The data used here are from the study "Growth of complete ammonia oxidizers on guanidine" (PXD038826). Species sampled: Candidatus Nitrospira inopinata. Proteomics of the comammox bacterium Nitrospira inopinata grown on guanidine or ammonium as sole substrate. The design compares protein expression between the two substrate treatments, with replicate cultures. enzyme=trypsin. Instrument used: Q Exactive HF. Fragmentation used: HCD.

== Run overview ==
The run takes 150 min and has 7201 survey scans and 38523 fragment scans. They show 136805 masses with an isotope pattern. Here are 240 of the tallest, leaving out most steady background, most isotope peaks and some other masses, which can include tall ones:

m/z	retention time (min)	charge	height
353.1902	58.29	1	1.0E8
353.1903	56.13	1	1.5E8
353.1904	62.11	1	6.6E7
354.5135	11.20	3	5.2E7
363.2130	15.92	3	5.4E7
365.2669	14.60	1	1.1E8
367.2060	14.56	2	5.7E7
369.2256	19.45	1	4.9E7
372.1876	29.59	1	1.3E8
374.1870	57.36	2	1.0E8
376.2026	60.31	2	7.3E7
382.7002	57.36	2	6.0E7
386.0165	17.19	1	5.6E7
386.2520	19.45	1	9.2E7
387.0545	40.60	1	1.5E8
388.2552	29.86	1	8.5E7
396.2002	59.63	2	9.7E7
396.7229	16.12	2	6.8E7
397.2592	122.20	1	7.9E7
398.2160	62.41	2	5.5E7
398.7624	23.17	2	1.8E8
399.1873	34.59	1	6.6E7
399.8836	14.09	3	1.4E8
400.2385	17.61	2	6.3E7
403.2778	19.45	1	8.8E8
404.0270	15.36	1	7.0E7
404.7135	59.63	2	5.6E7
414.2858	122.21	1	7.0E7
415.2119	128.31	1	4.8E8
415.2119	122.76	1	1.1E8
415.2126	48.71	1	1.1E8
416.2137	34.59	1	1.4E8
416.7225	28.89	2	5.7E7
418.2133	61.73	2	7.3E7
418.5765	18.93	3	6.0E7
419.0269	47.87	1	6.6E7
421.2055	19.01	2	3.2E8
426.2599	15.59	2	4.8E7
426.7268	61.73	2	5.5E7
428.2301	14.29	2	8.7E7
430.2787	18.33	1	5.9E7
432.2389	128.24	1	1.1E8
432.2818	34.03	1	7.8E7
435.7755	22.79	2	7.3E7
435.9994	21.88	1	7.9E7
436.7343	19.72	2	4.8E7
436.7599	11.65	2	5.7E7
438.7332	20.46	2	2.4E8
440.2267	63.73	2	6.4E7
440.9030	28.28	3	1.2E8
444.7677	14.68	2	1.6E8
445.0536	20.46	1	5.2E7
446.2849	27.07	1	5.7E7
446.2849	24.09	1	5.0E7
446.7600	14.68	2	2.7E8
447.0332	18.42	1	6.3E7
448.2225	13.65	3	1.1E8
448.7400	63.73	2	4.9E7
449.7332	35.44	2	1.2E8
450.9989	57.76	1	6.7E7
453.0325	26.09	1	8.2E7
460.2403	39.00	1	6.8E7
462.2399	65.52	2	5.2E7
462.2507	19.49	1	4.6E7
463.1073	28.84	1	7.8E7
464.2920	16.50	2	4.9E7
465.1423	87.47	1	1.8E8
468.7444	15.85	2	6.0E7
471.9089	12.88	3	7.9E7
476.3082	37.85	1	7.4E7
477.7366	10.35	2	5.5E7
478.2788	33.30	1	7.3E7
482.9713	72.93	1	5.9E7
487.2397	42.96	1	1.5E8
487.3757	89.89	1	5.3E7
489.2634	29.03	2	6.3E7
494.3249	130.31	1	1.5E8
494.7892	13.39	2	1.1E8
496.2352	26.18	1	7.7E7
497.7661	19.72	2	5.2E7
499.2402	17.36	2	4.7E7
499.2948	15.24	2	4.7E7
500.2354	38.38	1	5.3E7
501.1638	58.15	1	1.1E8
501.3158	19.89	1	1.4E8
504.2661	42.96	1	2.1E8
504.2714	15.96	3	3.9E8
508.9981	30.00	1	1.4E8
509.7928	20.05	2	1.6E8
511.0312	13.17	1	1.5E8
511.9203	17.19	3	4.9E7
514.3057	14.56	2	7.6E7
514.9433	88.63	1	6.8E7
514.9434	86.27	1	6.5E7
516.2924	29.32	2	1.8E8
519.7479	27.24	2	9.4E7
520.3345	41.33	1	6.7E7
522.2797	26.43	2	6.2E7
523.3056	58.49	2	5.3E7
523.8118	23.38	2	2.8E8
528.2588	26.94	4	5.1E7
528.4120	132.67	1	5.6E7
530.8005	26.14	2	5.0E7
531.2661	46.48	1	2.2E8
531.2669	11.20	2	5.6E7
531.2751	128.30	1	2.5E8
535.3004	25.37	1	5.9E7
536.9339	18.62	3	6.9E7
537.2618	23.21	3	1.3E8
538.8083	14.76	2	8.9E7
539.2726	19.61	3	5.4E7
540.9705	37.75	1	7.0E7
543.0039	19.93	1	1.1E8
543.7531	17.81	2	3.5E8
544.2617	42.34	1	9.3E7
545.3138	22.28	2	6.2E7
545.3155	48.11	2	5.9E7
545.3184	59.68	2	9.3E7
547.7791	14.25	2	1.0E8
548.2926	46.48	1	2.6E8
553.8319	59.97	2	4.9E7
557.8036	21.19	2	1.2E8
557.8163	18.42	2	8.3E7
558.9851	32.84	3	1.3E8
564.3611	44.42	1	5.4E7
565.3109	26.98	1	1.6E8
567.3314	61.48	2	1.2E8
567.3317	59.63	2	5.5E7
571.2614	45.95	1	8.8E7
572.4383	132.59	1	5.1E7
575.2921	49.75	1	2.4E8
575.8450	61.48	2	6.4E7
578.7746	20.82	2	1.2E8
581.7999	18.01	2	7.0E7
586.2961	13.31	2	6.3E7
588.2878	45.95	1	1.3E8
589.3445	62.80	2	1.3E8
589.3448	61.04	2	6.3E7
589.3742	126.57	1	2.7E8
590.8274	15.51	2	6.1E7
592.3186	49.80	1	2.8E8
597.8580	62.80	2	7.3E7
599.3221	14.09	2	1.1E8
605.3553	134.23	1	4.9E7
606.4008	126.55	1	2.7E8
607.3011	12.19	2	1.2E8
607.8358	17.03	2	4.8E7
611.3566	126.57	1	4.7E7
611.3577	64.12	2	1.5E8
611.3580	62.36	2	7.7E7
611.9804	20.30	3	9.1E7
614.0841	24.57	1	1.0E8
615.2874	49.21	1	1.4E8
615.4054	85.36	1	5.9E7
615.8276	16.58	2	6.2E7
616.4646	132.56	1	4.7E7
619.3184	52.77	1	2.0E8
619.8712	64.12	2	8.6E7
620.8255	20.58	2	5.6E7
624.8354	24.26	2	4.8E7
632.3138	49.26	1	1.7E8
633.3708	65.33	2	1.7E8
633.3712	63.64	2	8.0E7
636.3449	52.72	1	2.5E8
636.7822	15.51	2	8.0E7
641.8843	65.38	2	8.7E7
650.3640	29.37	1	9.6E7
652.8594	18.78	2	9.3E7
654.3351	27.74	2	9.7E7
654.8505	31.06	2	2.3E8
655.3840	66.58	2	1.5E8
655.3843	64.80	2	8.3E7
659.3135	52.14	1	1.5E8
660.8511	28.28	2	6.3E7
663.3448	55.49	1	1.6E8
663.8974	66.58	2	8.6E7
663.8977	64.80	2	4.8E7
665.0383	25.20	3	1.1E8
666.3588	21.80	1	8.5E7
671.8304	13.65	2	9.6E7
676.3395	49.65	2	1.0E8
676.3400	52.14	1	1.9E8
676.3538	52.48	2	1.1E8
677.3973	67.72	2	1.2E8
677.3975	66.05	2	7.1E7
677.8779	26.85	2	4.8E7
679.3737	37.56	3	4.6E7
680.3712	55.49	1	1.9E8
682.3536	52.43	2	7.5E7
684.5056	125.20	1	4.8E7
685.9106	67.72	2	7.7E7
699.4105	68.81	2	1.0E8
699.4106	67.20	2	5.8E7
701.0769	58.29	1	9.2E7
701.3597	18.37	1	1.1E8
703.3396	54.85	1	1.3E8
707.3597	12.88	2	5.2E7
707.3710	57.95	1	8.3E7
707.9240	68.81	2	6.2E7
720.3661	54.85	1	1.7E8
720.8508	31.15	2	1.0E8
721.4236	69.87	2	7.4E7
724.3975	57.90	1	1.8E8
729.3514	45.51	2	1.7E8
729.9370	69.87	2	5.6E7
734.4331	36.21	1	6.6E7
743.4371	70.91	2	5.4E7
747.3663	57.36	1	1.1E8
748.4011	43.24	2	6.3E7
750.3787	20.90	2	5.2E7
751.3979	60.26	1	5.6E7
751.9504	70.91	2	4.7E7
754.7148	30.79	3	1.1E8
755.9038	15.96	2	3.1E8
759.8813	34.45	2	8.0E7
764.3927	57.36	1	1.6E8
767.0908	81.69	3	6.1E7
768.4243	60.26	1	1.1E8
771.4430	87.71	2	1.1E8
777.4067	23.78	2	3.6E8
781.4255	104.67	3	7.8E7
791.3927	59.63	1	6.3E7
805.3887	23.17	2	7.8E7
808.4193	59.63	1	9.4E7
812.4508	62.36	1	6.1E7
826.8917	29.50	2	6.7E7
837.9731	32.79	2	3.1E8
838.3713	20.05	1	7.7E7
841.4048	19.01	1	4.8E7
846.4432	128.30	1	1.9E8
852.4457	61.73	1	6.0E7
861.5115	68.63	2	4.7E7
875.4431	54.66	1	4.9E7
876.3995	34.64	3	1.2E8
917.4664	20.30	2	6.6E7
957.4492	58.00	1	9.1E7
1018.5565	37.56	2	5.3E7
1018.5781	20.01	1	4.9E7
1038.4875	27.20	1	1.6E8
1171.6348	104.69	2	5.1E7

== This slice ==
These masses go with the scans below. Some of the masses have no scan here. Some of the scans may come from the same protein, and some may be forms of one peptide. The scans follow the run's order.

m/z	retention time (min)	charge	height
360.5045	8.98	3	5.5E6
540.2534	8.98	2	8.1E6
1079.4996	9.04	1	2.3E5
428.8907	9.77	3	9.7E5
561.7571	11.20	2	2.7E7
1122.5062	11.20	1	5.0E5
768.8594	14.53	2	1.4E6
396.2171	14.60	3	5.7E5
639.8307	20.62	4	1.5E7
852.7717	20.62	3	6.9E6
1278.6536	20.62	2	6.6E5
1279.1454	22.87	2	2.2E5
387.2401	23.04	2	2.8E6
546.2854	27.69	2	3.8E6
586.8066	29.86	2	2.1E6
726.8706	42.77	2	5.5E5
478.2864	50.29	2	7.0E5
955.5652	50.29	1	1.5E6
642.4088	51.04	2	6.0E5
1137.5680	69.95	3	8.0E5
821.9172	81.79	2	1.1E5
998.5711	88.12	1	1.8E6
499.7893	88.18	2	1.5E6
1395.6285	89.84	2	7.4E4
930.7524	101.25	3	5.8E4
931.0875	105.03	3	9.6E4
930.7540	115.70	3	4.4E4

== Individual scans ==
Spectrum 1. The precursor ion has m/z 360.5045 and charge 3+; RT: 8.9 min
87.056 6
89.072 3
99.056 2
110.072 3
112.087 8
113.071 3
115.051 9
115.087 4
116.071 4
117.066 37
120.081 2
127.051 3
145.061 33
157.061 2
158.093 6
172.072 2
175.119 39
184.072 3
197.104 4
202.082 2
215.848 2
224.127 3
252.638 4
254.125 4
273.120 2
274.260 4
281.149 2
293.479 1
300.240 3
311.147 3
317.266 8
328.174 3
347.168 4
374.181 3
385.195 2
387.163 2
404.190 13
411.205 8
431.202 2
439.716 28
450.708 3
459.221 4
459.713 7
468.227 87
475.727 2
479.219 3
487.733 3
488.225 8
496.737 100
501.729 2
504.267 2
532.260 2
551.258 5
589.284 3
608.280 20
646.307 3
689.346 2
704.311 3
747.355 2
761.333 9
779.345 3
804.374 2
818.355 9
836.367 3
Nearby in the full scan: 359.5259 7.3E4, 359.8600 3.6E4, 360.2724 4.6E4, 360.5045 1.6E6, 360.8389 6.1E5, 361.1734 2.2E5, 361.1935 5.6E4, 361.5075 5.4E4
First choice: SGGGGRGFGGDR (confidence 0.99)
Source protein: Putative RNA-binding protein RbpB (rbpB, A0A0S4KUV4, Candidatus Nitrospira)
Identified fragments: 496.74 y(11)++; 468.23 y(10)++; 175.12 y(1); 117.07 a(2); 145.06 b(2); 439.72 y(9)++; 608.28 y(6); 404.19 y(4); 115.05 GG internal; 488.23 y(11)-NH3++; 411.21 y(8)++; 112.09 immonium R-NH3; 459.71 y(10)-NH3++; 158.09 y(1)-NH3; 87.06 GG-CO internal; 551.26 y(5); 347.17 y(3); 459.22 y(10)-H2O++; 328.17 GGGR internal; 374.18 y(7)-NH3++; 127.05 b(2)-H2O; 487.73 y(11)-H2O++; 184.07 b(3)-H2O; 273.12 y(2)-NH3; 431.20 y(9)-NH3++; 120.08 immonium F; 202.08 b(3); 804.37 y(8)-NH3; 747.36 y(7)-NH3; 172.07 GGG internal; 387.16 y(4)-NH3; 293.48 y(9)+++

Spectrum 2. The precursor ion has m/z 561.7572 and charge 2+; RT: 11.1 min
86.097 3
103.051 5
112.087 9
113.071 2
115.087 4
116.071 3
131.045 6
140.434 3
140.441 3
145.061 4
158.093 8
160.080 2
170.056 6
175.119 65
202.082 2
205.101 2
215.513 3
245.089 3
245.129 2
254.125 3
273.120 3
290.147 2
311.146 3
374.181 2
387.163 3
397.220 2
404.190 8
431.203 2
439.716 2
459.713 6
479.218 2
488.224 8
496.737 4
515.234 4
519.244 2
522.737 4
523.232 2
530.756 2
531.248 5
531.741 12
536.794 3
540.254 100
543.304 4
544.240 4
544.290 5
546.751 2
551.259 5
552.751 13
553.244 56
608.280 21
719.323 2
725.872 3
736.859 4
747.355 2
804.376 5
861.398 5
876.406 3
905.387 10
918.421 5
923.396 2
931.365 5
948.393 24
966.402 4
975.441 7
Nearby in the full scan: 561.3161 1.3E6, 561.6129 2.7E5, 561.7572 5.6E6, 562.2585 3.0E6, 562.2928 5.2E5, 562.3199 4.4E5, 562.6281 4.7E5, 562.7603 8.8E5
Relative to scan 1, the neutral mass is about 43.01 Da heavier. The peaks in common include scan 1's y(1), y(4), y(5), y(6), y(9)++ and y(11)++. Shifted by that mass: that scan's b(3) to 245.09.
First choice: [+43.0058]-SGGGGRGFGGDR (confidence 0.90)
Source protein: Putative RNA-binding protein RbpB (rbpB, A0A0S4KUV4, Candidatus Nitrospira)
Identified fragments: 175.12 y(1); 553.24 parent-NH3++; 948.39 b(11); 608.28 y(6); 552.75 parent-H2O++; 112.09 immonium R-NH3; 158.09 y(1)-NH3; 404.19 y(4); 488.22 y(11)-NH3++; 975.44 y(11)-NH3; 131.05 b(1); 170.06 b(2)-H2O; 459.71 y(10)-NH3++; 103.05 a(1); 918.42 y(10)-NH3; 804.38 y(8)-NH3; 861.40 y(9)-NH3; 551.26 y(5); 931.37 b(11)-NH3; 515.23 b(6); 496.74 y(11)++; 387.16 y(4)-NH3; 245.09 b(3); 273.12 y(2)-NH3; 431.20 y(9)-NH3++; 439.72 y(9)++; 374.18 y(7)-NH3++; 719.32 b(8); 290.15 y(2); 747.36 y(7)-NH3

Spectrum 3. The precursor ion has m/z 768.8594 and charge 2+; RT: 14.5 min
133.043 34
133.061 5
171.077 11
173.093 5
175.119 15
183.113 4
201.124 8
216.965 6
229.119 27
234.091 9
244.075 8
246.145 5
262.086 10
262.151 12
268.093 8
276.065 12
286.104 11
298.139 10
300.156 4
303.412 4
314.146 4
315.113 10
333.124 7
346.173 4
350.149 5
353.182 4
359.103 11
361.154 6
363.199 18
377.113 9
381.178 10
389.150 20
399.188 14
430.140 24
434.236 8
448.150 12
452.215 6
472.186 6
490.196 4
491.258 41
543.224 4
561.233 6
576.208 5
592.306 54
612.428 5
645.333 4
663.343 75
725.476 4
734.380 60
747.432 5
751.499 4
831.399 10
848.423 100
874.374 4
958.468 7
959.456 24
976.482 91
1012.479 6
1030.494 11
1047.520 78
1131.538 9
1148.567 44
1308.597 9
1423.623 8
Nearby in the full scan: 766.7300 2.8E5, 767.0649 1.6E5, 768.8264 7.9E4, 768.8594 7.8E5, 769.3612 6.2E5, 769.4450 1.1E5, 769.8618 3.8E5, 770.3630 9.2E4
First choice: IDC[+57.0215]TAQNAATGATSR (confidence 0.99)
Source protein: Putative Type IV pilus assembly protein PilX (NITINOP_1154, A0A0S4KNT9, Candidatus Nitrospira)
Identified fragments: 848.42 y(9); 976.48 y(10); 1047.52 y(11); 663.34 y(7); 734.38 y(8); 592.31 y(6); 1148.57 y(12); 491.26 y(5); 133.04 immonium C(cam); 229.12 b(2); 959.46 y(10)-NH3; 389.15 b(3); 363.20 y(3); 175.12 y(1); 448.15 DC[+57.0215]TA internal; 262.15 y(2); 276.07 DC[+57.0215] internal; 1030.49 y(11)-NH3; 359.10 DC[+57.0215]T-H2O internal; 262.09 C[+57.0215]T internal; 315.11 C[+57.0215]TA-H2O internal; 831.40 y(9)-NH3; 234.09 C[+57.0215]T-CO internal; 1308.60 y(13); 377.11 DC[+57.0215]T internal; 1131.54 y(12)-NH3; 201.12 a(2); 1423.62 y(14); 434.24 y(4); 244.08 C[+57.0215]T-H2O internal; 333.12 C[+57.0215]TA internal; 958.47 y(10)-H2O; 361.15 a(3); 561.23 b(5); 472.19 b(4)-H2O; 173.09 TA internal; 314.15 AQN internal; 490.20 b(4); 645.33 y(7)-H2O; 543.22 b(5)-H2O; 346.17 y(3)-NH3; 874.37 b(8)

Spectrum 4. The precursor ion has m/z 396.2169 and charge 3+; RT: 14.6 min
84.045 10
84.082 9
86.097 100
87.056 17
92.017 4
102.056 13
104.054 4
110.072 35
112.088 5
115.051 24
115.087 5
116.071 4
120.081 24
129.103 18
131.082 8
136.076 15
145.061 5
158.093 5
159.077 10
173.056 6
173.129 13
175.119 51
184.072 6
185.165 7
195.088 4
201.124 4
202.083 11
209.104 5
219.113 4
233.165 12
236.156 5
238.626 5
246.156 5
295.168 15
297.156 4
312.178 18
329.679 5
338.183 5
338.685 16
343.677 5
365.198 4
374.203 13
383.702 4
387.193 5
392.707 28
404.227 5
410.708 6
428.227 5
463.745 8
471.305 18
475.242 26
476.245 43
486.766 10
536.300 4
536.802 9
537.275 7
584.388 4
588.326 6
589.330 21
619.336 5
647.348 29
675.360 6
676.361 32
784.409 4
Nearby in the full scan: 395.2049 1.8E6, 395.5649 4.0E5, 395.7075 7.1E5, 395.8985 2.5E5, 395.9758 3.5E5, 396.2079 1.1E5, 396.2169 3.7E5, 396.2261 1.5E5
First choice: LFAAHGSVASAR (confidence 0.99)
Source protein: Putative RNA-binding protein RbpB (rbpB, A0A0S4KUV4, Candidatus Nitrospira)
Identified fragments: 86.10 immonium L/I; 175.12 y(1); 110.07 immonium H; 647.35 y(7); 392.71 y(8)++; 120.08 immonium F; 233.17 a(2); 463.75 y(10)++; 537.28 y(11)++; 158.09 y(1)-NH3; 246.16 y(2); 404.23 y(4); 112.09 immonium R-NH3; 428.23 y(9)++; 784.41 y(8); 383.70 y(8)-H2O++

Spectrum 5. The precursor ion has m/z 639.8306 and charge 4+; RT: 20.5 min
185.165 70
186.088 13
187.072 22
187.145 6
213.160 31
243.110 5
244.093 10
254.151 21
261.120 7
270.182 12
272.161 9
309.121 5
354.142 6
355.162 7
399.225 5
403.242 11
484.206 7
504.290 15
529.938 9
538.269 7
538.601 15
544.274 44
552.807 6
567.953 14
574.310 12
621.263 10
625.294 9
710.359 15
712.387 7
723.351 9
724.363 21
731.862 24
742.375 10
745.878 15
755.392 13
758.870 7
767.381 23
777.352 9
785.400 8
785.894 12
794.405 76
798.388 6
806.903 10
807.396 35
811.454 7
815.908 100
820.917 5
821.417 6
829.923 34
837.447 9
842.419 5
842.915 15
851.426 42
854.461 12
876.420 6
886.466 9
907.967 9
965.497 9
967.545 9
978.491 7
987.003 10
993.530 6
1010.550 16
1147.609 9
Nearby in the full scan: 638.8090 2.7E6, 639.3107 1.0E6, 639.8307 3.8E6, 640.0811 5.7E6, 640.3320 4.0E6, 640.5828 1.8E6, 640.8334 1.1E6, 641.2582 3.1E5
First choice: VLGEGQGTIAPAGEEHGVVNHTGK[+43.0058]R (confidence 0.85)
Source protein: Cupin type-2 domain-containing protein (NITINOP_2169, A0A0S4KSX8, Candidatus Nitrospira)
Identified fragments: 815.91 y(15)++; 185.17 a(2); 544.27 y(15)+++; 851.43 y(16)++; 807.40 y(15)-NH3++; 213.16 b(2); 731.86 y(13)++; 767.38 y(14)++; 187.07 GE internal; 724.36 b(8)-H2O; 254.15 GTI-H2O internal; 1010.55 y(9); 504.29 y(4); 842.92 b(18)-H2O++; 567.95 y(16)+++; 186.09 GQ internal; 755.39 y(6); 574.31 y(10)++; 270.18 b(3); 854.46 y(7); 403.24 y(3); 987.00 y(19)++; 621.26 PAGEEH internal; 806.90 y(15)-H2O++; 742.38 b(8); 244.09 GEG internal; 1147.61 y(10); 837.45 b(9)-H2O; 907.97 y(17)++; 272.16 GTI internal; 723.35 y(13)-NH3++; 484.21 PAGEE internal; 758.87 y(14)-NH3++; 355.16 PAGE internal; 978.49 y(19)-NH3++; 993.53 y(9)-NH3; 243.11 GQG internal; 399.23 b(4); 842.42 y(16)-H2O++

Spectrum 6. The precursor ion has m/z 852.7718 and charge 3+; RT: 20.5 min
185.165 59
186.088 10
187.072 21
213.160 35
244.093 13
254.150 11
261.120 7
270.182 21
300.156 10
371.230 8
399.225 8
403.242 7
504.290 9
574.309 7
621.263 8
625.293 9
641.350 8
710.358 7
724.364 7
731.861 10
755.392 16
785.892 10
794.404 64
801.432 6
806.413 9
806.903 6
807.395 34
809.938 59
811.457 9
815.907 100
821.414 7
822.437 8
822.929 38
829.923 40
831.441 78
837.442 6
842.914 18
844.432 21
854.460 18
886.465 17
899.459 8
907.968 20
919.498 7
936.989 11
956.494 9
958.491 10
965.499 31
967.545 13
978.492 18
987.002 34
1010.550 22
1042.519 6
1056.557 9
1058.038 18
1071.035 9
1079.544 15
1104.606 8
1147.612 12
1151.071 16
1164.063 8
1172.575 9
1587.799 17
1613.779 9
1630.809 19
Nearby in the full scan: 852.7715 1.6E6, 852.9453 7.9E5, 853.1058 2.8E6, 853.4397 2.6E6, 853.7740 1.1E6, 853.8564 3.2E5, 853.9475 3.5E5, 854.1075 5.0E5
The same neutral mass as scan 5, in a different charge state and at about the same time. The peaks in common include scan 5's y(7), y(9), y(10), y(10)++, y(13)++, y(15)++, y(17)++ and y(19)++.
First choice: VLGEGQGTIAPAGEEHGVVNHTGK[+43.0058]R (confidence 0.90)
Source protein: Cupin type-2 domain-containing protein (NITINOP_2169, A0A0S4KSX8, Candidatus Nitrospira)
Identified fragments: 815.91 y(15)++; 185.17 a(2); 213.16 b(2); 807.40 y(15)-NH3++; 987.00 y(19)++; 1010.55 y(9); 187.07 GE internal; 270.18 b(3); 907.97 y(17)++; 1630.81 y(15); 854.46 y(7); 842.91 b(18)-H2O++; 978.49 y(19)-NH3++; 755.39 y(6); 1079.54 y(21)++; 244.09 GEG internal; 1147.61 y(10); 300.16 LGE internal; 186.09 GQ internal; 731.86 y(13)++; 1613.78 y(15)-NH3; 1071.04 y(21)-NH3++; 1172.58 y(23)++; 504.29 y(4); 621.26 PAGEEH internal; 399.23 b(4); 641.35 y(5); 371.23 a(4); 899.46 y(17)-NH3++; 1164.06 y(23)-NH3++; 403.24 y(3); 724.36 b(8)-H2O; 574.31 y(10)++; 806.90 y(15)-H2O++; 1042.52 y(20)-NH3++; 837.44 b(9)-H2O

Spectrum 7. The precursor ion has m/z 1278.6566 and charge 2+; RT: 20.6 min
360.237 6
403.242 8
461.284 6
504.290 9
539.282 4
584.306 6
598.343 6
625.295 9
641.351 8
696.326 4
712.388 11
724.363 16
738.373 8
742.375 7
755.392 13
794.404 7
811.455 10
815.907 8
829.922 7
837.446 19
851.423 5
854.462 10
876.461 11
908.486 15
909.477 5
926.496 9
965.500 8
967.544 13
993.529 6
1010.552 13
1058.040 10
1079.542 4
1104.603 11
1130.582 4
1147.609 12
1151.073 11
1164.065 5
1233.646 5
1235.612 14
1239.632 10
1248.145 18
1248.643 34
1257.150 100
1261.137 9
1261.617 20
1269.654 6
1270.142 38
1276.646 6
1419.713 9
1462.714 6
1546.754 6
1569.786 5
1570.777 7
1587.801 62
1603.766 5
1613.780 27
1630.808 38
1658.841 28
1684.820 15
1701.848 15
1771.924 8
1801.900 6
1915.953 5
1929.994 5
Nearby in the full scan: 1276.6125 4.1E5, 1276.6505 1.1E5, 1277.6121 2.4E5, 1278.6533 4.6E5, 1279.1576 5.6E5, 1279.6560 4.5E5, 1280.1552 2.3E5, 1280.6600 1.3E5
The same neutral mass as scan 6, at another charge and at about the same time. The peaks in common include that scan's y(5), y(6), y(7), y(9), y(10), y(15), y(15)++ and y(21)++.
First choice: VLGEGQGTIAPAGEEHGVVNHTGK[+43.0058]R (confidence 0.90)
Source protein: Cupin type-2 domain-containing protein (NITINOP_2169, A0A0S4KSX8, Candidatus Nitrospira)
Identified fragments: 1630.81 y(15); 1270.14 parent-NH3++; 1613.78 y(15)-NH3; 837.45 b(9)-H2O; 724.36 b(8)-H2O; 1701.85 y(16); 1684.82 b(18)-H2O; 908.49 b(10)-H2O; 755.39 y(6); 1010.55 y(9); 1147.61 y(10); 854.46 y(7); 926.50 b(10); 504.29 y(4); 815.91 y(15)++; 403.24 y(3); 641.35 y(5); 738.37 y(6)-NH3; 742.38 b(8); 1462.71 y(13); 584.31 b(6); 1269.65 parent-H2O++; 1801.90 b(19); 1546.75 b(16); 1276.65 y(11); 993.53 y(9)-NH3; 1164.07 y(23)-NH3++; 1603.77 b(17); 851.42 y(16)++; 1915.95 b(20); 909.48 b(10)-NH3; 1079.54 y(21)++; 1130.58 y(10)-NH3

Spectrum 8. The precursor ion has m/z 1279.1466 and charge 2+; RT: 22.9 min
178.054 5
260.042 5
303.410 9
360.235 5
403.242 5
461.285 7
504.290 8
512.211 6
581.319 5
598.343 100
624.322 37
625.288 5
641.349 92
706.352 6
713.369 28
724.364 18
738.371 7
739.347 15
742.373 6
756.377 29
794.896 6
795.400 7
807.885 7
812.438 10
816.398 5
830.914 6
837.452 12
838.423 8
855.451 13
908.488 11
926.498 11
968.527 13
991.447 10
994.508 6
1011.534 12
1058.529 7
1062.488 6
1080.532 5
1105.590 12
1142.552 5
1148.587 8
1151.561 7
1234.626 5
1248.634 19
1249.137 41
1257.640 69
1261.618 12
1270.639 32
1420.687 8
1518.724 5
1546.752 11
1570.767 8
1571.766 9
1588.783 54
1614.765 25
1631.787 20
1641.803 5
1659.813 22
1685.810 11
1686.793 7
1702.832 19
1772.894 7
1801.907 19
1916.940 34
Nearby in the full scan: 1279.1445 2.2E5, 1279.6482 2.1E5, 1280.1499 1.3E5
First choice: none found

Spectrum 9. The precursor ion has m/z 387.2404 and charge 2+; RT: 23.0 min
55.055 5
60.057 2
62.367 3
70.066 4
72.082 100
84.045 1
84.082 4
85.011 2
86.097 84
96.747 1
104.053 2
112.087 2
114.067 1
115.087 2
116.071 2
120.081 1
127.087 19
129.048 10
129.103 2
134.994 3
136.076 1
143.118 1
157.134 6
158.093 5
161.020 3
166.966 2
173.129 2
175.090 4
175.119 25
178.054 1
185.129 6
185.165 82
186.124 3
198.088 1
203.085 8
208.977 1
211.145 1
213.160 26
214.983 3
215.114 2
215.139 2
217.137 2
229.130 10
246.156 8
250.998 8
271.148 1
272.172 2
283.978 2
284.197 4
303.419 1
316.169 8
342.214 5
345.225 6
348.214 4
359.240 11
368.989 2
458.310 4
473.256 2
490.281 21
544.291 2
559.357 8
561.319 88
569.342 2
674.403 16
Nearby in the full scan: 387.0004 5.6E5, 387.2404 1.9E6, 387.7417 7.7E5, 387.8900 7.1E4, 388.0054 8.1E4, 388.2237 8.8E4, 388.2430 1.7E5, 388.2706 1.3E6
First choice: VLAMIAR (confidence 0.99)
Source protein: Cytochrome c (NITINOP_0718, A0A0S4KQR1, Candidatus Nitrospira)
Identified fragments: 72.08 immonium V; 561.32 y(5); 86.10 immonium L/I; 185.17 a(2); 213.16 b(2); 175.12 y(1); 490.28 y(4); 674.40 y(6); 359.24 y(3); 229.13 y(2)-NH3; 316.17 LAM internal; 203.09 AM internal; 246.16 y(2); 185.13 LA internal; 157.13 LA-CO internal; 342.21 y(3)-NH3; 158.09 y(1)-NH3; 284.20 b(3); 175.09 AM-CO internal; 544.29 y(5)-NH3; 112.09 immonium R-NH3; 104.05 immonium M; 473.26 y(4)-NH3

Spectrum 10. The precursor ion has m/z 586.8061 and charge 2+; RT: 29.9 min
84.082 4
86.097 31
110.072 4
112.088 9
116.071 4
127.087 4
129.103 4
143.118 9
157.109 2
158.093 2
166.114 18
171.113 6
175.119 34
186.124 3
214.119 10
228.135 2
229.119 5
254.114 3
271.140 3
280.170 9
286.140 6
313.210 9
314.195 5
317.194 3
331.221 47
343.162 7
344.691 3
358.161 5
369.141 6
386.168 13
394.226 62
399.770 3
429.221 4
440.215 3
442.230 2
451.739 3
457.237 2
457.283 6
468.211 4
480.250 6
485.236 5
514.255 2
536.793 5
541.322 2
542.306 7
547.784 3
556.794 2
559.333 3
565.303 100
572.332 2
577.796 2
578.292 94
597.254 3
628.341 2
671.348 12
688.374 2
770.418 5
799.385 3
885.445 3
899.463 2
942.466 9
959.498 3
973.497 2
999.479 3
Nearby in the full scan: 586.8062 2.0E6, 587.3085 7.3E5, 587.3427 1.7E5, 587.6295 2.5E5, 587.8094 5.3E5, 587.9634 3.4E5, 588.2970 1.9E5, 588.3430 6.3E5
First choice: [+43.0058]-GLGDVEIDRR (confidence 0.75)
Source protein: Cytochrome c (NITINOP_0718, A0A0S4KQR1, Candidatus Nitrospira), if the peptide is right
Identified fragments: 578.29 parent-NH3++; 394.23 y(6)++; 331.22 y(2); 175.12 y(1); 86.10 immonium L/I; 386.17 b(4); 671.35 y(5)-NH3; 214.12 b(2); 313.21 y(2)-H2O; 143.12 LG-CO internal; 112.09 immonium R-NH3; 942.47 y(8)-NH3; 542.31 y(4)-NH3; 480.25 y(8)++; 286.14 LGD internal; 171.11 LG internal; 536.79 y(9)++; 229.12 VE internal; 314.20 y(2)-NH3; 770.42 y(6)-NH3; 358.16 EID internal; 485.24 b(5); 429.22 y(3)-NH3; 271.14 b(3); 451.74 y(7)++; 344.69 y(5)++; 186.12 a(2); 959.50 y(8); 885.45 y(7)-NH3; 559.33 y(4); 158.09 y(1)-NH3; 688.37 y(5); 577.80 parent-H2O++; 157.11 y(1)-H2O; 541.32 y(4)-H2O

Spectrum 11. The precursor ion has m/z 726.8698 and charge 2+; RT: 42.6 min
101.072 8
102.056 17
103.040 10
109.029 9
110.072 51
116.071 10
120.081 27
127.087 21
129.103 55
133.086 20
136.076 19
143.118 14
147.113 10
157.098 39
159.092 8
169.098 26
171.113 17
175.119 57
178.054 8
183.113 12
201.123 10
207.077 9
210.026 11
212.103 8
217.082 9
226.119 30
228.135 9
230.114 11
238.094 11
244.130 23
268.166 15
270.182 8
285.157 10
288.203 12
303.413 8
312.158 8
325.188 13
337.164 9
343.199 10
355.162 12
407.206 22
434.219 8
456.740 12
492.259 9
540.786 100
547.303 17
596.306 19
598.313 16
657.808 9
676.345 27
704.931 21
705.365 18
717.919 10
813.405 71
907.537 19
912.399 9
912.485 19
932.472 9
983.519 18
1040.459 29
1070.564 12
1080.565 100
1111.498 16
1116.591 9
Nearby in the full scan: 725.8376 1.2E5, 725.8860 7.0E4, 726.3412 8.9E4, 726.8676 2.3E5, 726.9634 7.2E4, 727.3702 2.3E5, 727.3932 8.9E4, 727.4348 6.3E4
First choice: no confident match

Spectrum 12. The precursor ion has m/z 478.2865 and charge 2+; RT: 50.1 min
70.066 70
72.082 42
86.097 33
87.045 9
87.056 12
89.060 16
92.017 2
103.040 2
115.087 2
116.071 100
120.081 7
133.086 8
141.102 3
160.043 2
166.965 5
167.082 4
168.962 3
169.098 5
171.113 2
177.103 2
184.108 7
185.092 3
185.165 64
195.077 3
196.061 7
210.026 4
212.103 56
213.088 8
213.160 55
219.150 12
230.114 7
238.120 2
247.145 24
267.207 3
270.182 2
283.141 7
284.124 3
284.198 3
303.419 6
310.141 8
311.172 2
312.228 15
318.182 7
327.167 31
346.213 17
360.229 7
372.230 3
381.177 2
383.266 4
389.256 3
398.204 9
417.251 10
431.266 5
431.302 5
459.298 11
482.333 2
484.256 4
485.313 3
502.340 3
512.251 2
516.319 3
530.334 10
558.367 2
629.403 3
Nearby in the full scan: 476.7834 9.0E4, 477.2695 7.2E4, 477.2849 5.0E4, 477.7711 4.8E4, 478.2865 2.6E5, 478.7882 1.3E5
First choice: VLVFVAPNP (confidence 0.99)
Source protein: Cupin type-2 domain-containing protein (NITINOP_2169, A0A0S4KSX8, Candidatus Nitrospira)
Identified fragments: 116.07 y(1); 70.07 immonium P; 185.17 a(2); 212.10 y(2)-H2O; 213.16 b(2); 72.08 immonium V; 86.10 immonium L/I; 327.17 y(3); 247.15 VF internal; 346.21 VFV internal; 312.23 b(3); 87.06 immonium N; 219.15 VF-CO internal; 459.30 b(4); 417.25 VFVA internal; 398.20 y(4); 213.09 y(2)-NH3; 310.14 y(3)-NH3; 318.18 FVA internal; 283.14 APN internal; 360.23 LVF internal; 230.11 y(2); 120.08 immonium F; 169.10 AP internal; 431.30 a(4); 629.40 b(6); 141.10 AP-CO internal; 558.37 b(5); 381.18 y(4)-NH3; 171.11 VA internal

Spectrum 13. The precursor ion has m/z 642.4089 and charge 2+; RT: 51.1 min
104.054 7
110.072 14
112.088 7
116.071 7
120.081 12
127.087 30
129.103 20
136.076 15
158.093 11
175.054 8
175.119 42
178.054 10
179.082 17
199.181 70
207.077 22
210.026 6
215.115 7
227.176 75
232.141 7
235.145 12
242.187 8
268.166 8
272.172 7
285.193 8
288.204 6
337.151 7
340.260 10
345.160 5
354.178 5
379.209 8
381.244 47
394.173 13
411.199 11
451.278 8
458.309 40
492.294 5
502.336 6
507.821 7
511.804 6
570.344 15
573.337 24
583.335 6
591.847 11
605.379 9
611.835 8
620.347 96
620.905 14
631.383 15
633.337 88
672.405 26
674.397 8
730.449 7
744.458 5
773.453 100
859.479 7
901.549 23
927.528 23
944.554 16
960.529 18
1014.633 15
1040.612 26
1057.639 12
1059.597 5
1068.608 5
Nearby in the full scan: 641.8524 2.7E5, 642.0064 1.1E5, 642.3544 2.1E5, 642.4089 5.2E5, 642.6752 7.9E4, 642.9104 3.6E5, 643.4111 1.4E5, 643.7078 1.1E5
First choice: LLLK[+43.0058]TVDGILR (confidence 0.90)
Source protein: Cytochrome c (NITINOP_0718, A0A0S4KQR1, Candidatus Nitrospira)
Identified fragments: 773.45 y(7); 227.18 b(2); 199.18 a(2); 175.12 y(1); 458.31 y(4); 1040.61 y(9)-NH3; 672.41 y(6); 573.34 y(5); 927.53 y(8)-NH3; 944.55 y(8); 1057.64 y(9); 158.09 y(1)-NH3; 340.26 b(3); 112.09 immonium R-NH3; 288.20 y(2)

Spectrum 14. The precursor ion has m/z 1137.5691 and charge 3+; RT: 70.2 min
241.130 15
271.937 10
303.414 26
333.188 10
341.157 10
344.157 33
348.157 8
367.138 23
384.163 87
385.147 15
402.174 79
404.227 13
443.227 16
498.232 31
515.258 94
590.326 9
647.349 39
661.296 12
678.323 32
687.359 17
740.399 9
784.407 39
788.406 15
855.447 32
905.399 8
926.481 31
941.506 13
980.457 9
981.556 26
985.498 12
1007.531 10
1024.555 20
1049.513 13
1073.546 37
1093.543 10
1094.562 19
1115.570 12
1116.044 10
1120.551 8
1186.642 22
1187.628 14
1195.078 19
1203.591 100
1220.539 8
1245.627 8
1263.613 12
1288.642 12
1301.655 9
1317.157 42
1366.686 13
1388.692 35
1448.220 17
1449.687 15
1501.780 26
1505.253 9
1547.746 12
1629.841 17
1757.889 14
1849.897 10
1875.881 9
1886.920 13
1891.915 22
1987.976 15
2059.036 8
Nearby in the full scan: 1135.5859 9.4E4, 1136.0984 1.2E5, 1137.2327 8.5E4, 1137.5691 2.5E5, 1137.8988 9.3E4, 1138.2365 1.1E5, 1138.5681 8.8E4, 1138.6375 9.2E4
First choice: unassigned

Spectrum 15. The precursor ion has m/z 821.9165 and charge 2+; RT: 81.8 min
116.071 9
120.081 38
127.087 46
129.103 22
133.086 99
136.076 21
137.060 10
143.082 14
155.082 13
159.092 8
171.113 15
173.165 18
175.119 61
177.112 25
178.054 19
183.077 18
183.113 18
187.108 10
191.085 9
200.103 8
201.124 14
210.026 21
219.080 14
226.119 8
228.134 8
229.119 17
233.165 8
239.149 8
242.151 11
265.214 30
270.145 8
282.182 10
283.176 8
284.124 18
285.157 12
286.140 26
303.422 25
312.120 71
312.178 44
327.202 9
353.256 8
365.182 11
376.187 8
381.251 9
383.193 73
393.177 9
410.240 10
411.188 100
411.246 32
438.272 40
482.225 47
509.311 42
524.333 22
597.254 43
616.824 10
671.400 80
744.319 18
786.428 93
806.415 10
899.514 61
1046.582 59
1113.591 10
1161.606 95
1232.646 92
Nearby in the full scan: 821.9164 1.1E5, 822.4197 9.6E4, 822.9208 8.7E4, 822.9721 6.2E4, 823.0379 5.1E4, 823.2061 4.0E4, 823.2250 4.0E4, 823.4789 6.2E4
First choice: [-17.0265]-QAEVADFIDFLVHR (confidence 0.99)
Source protein: DUF2281 domain-containing protein (NITINOP_1960, A0A0S4KWZ0, Candidatus Nitrospira)
Identified fragments: 411.19 b(4); 1161.61 y(9); 786.43 y(6); 1232.65 y(10); 671.40 y(5); 383.19 a(4); 312.12 b(3); 175.12 y(1); 899.51 y(7); 1046.58 y(8); 482.23 b(5); 312.18 y(2); 597.25 b(6); 120.08 immonium F; 411.25 y(3); 286.14 VAD internal; 524.33 y(4); 183.08 b(2); 744.32 b(7); 284.12 a(3); 229.12 EV internal; 171.11 VA internal; 201.12 EV-CO internal; 155.08 a(2); 616.82 y(10)++; 393.18 b(4)-H2O; 376.19 DFI internal

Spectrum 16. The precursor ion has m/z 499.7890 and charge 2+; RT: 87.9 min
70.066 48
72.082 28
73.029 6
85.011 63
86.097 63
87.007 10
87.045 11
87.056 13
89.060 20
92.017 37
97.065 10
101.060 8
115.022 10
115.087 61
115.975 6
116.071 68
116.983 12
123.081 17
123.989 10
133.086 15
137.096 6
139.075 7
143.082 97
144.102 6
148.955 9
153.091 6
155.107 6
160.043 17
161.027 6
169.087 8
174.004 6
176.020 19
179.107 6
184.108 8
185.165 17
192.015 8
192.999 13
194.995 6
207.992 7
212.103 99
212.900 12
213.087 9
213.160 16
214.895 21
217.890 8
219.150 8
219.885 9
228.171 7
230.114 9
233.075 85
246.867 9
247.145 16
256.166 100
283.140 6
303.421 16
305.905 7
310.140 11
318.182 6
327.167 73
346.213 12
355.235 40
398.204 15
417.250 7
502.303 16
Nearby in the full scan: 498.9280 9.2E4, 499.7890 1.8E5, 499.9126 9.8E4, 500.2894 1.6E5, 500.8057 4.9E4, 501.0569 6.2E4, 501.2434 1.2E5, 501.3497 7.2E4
Relative to scan 12, the neutral mass is about 43.00 Da heavier. Recurring here: that scan's y(1), y(2), y(3) and y(4). Moved by the same mass: scan 12's b(2) to 256.17, b(3) to 355.24, b(4) to 502.30.
First choice: [+43.0058]-VLVFVAPNP (confidence 0.90)
Source protein: Cupin type-2 domain-containing protein (NITINOP_2169, A0A0S4KSX8, Candidatus Nitrospira)
Identified fragments: 256.17 b(2); 212.10 y(2)-H2O; 143.08 b(1); 327.17 y(3); 116.07 y(1); 86.10 immonium L/I; 115.09 a(1); 70.07 immonium P; 355.24 b(3); 72.08 immonium V; 185.17 LV-CO internal; 247.15 VF internal; 213.16 LV internal; 502.30 b(4); 398.20 y(4); 87.06 immonium N; 346.21 VFV internal; 310.14 y(3)-NH3; 213.09 y(2)-NH3; 230.11 y(2); 219.15 VF-CO internal; 417.25 VFVA internal; 228.17 a(2); 283.14 APN internal; 318.18 FVA internal

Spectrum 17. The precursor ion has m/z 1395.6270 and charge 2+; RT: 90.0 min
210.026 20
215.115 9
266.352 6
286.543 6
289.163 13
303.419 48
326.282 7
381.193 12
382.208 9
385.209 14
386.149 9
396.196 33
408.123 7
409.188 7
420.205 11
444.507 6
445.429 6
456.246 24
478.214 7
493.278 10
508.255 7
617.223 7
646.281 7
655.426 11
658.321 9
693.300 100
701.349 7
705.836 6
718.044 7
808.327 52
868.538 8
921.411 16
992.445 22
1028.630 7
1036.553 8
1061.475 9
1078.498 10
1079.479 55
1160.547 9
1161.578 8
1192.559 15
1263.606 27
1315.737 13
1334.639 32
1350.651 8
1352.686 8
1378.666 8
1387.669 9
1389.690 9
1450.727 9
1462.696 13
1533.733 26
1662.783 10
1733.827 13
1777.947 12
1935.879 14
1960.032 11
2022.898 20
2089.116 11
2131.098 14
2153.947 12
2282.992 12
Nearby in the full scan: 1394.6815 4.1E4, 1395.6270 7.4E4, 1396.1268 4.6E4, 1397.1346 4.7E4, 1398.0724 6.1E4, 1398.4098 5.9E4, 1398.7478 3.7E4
First choice: GFGFVEMSSDAEAQAAISALN[+0.9840]GSEMGGR (confidence 0.99)
Source protein: Putative RNA-binding protein RbpB (rbpB, A0A0S4KUV4, Candidatus Nitrospira)
Identified fragments: 693.30 y(7); 1079.48 y(11); 808.33 y(8); 1334.64 y(14); 1263.61 y(13); 1533.73 y(16); 992.45 y(10); 2022.90 y(21); 921.41 y(9); 1192.56 y(12); 1935.88 y(20); 1733.83 y(18); 289.16 y(3); 1462.70 y(15); 2153.95 y(22); 381.19 a(4); 2282.99 y(23); 420.21 y(4); 1662.78 y(17); 215.12 y(2)-NH3; 1061.48 y(11)-H2O; 508.26 b(5); 409.19 b(4)

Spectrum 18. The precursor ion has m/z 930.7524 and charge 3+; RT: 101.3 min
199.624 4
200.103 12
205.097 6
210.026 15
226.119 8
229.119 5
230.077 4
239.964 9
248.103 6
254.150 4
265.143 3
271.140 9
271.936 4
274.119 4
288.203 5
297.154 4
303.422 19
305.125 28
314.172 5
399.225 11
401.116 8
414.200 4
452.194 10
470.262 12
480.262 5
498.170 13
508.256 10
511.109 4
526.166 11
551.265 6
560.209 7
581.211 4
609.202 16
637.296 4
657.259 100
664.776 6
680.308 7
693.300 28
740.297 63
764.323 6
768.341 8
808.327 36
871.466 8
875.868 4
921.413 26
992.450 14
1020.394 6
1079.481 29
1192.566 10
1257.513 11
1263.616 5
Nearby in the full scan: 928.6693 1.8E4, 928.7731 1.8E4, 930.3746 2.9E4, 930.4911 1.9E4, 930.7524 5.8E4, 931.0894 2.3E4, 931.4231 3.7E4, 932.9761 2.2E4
The same neutral mass as scan 17, at another charge, but 11 min later. Recurring here: that scan's b(5), y(7), y(8), y(9), y(10), y(11) and y(12).
First choice: GFGFVEMSSDAEAQAAISALN[+0.9840]GSEMGGR (confidence 0.90)
Source protein: Putative RNA-binding protein RbpB (rbpB, A0A0S4KUV4, Candidatus Nitrospira)
Identified fragments: 808.33 y(8); 1079.48 y(11); 693.30 y(7); 921.41 y(9); 992.45 y(10); 1257.51 b(12); 508.26 b(5); 1192.57 y(12); 271.14 AQA internal; 768.34 b(7); 205.10 b(2); 480.26 a(5); 637.30 b(6)

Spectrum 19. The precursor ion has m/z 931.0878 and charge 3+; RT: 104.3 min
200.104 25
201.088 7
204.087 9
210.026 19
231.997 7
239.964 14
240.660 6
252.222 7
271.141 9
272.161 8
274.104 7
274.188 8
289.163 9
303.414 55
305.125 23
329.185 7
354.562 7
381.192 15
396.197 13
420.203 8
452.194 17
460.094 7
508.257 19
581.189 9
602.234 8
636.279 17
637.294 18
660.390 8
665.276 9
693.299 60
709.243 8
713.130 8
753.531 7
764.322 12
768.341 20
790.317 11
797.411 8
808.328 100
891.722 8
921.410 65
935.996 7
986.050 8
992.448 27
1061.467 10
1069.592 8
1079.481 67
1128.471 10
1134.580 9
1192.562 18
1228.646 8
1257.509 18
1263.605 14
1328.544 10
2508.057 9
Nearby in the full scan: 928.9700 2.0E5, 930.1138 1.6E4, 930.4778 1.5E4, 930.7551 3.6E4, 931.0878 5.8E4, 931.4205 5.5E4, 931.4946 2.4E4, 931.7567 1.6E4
First choice: GFGFVEMSSDAEAQAAISALN[+0.9840]GSEMGGR via the M+1 peak (confidence 0.90)
Source protein: Putative RNA-binding protein RbpB (rbpB, A0A0S4KUV4, Candidatus Nitrospira)
Identified fragments: 808.33 y(8); 1079.48 y(11); 921.41 y(9); 693.30 y(7); 992.45 y(10); 200.10 AQ internal; 768.34 b(7); 508.26 b(5); 1257.51 b(12); 1192.56 y(12); 637.29 b(6); 636.28 y(6); 1263.61 y(13); 790.32 y(8)-H2O; 1128.47 b(11); 1061.47 y(11)-H2O; 1328.54 b(13); 271.14 AQA internal; 289.16 y(3); 272.16 AIS internal; 420.20 y(4); 201.09 AE internal; 274.10 SDA internal

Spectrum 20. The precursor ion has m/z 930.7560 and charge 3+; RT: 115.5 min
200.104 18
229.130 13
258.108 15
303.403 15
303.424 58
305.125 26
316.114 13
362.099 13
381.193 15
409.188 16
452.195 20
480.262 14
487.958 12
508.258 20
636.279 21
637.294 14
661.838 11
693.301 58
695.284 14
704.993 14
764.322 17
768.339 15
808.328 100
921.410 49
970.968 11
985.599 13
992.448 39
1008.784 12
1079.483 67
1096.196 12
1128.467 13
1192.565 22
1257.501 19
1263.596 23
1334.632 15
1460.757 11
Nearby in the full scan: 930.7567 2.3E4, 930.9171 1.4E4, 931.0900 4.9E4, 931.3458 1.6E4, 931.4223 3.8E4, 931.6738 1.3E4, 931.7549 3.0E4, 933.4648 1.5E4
Same neutral mass as scan 17, at another charge, but 25 min later. Recurring here: that scan's y(7), y(8), y(9), y(10), y(11), y(12), y(13) and y(14).
First choice: GFGFVEMSSDAEAQAAISALN[+0.9840]GSEMGGR (confidence 0.99)
Source protein: Putative RNA-binding protein RbpB (rbpB, A0A0S4KUV4, Candidatus Nitrospira)
Identified fragments: 808.33 y(8); 1079.48 y(11); 693.30 y(7); 921.41 y(9); 992.45 y(10); 1263.60 y(13); 1192.57 y(12); 636.28 y(6); 508.26 b(5); 1257.50 b(12); 200.10 AQ internal; 409.19 b(4); 768.34 b(7); 1334.63 y(14); 381.19 a(4); 480.26 a(5); 637.29 b(6); 316.11 DAE internal; 1128.47 b(11)

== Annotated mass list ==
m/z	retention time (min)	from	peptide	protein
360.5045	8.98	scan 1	SGGGGRGFGGDR	rbpB
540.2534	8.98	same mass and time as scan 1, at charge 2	SGGGGRGFGGDR	rbpB
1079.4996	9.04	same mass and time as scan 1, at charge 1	SGGGGRGFGGDR	rbpB
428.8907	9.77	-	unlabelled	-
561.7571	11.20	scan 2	[+43.0058]-SGGGGRGFGGDR	rbpB
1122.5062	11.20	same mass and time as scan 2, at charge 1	[+43.0058]-SGGGGRGFGGDR	rbpB
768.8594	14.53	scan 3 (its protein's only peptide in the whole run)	IDC[+57.0215]TAQNAATGATSR	Putative Type IV pilus assembly protein PilX (A0A0S4KNT9) (rests on one peptide)
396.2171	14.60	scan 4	LFAAHGSVASAR	rbpB
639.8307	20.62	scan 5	VLGEGQGTIAPAGEEHGVVNHTGK[+43.0058]R	Cupin type-2 domain-containing protein (A0A0S4KSX8)
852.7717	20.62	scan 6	VLGEGQGTIAPAGEEHGVVNHTGK[+43.0058]R	Cupin type-2 domain-containing protein (A0A0S4KSX8)
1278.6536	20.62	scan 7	VLGEGQGTIAPAGEEHGVVNHTGK[+43.0058]R	Cupin type-2 domain-containing protein (A0A0S4KSX8)
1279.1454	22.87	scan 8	unlabelled	-
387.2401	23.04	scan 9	VLAMIAR	Cytochrome c (A0A0S4KQR1)
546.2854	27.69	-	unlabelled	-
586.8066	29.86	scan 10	[+43.0058]-GLGDVEIDRR (uncertain)	Cytochrome c (A0A0S4KQR1), if the peptide is right
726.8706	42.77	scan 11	unlabelled	-
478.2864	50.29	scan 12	VLVFVAPNP	Cupin type-2 domain-containing protein (A0A0S4KSX8)
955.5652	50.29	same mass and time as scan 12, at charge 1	VLVFVAPNP	Cupin type-2 domain-containing protein (A0A0S4KSX8)
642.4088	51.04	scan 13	LLLK[+43.0058]TVDGILR	Cytochrome c (A0A0S4KQR1)
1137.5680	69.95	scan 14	unlabelled	-
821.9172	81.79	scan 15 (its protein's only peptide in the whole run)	[-17.0265]-QAEVADFIDFLVHR	DUF2281 domain-containing protein (A0A0S4KWZ0) (rests on one peptide)
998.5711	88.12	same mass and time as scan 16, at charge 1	[+43.0058]-VLVFVAPNP	Cupin type-2 domain-containing protein (A0A0S4KSX8)
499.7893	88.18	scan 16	[+43.0058]-VLVFVAPNP	Cupin type-2 domain-containing protein (A0A0S4KSX8)
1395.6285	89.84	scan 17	GFGFVEMSSDAEAQAAISALN[+0.9840]GSEMGGR	rbpB
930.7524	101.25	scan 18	GFGFVEMSSDAEAQAAISALN[+0.9840]GSEMGGR	rbpB
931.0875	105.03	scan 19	GFGFVEMSSDAEAQAAISALN[+0.9840]GSEMGGR via the M+1 peak	rbpB
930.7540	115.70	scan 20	GFGFVEMSSDAEAQAAISALN[+0.9840]GSEMGGR	rbpB

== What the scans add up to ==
- Scans 1, 2, 4, 17, 18, 19 and 20: 3 peptides of Putative RNA-binding protein RbpB (rbpB, A0A0S4KUV4, Candidatus Nitrospira). These scans cover residues 22-33, 45-72 and 86-97 of its 106 residues.
- Scans 5, 6, 7, 12 and 16: 2 peptides of Cupin type-2 domain-containing protein (NITINOP_2169, A0A0S4KSX8, Candidatus Nitrospira). These scans cover residues 70-94 and 97-105 of its 105 residues.
- Scans 9 and 13: 2 peptides of Cytochrome c (NITINOP_0718, A0A0S4KQR1, Candidatus Nitrospira). These scans cover residues 55-65 and 76-82 of its 155 residues. Scan 10 may belong here too.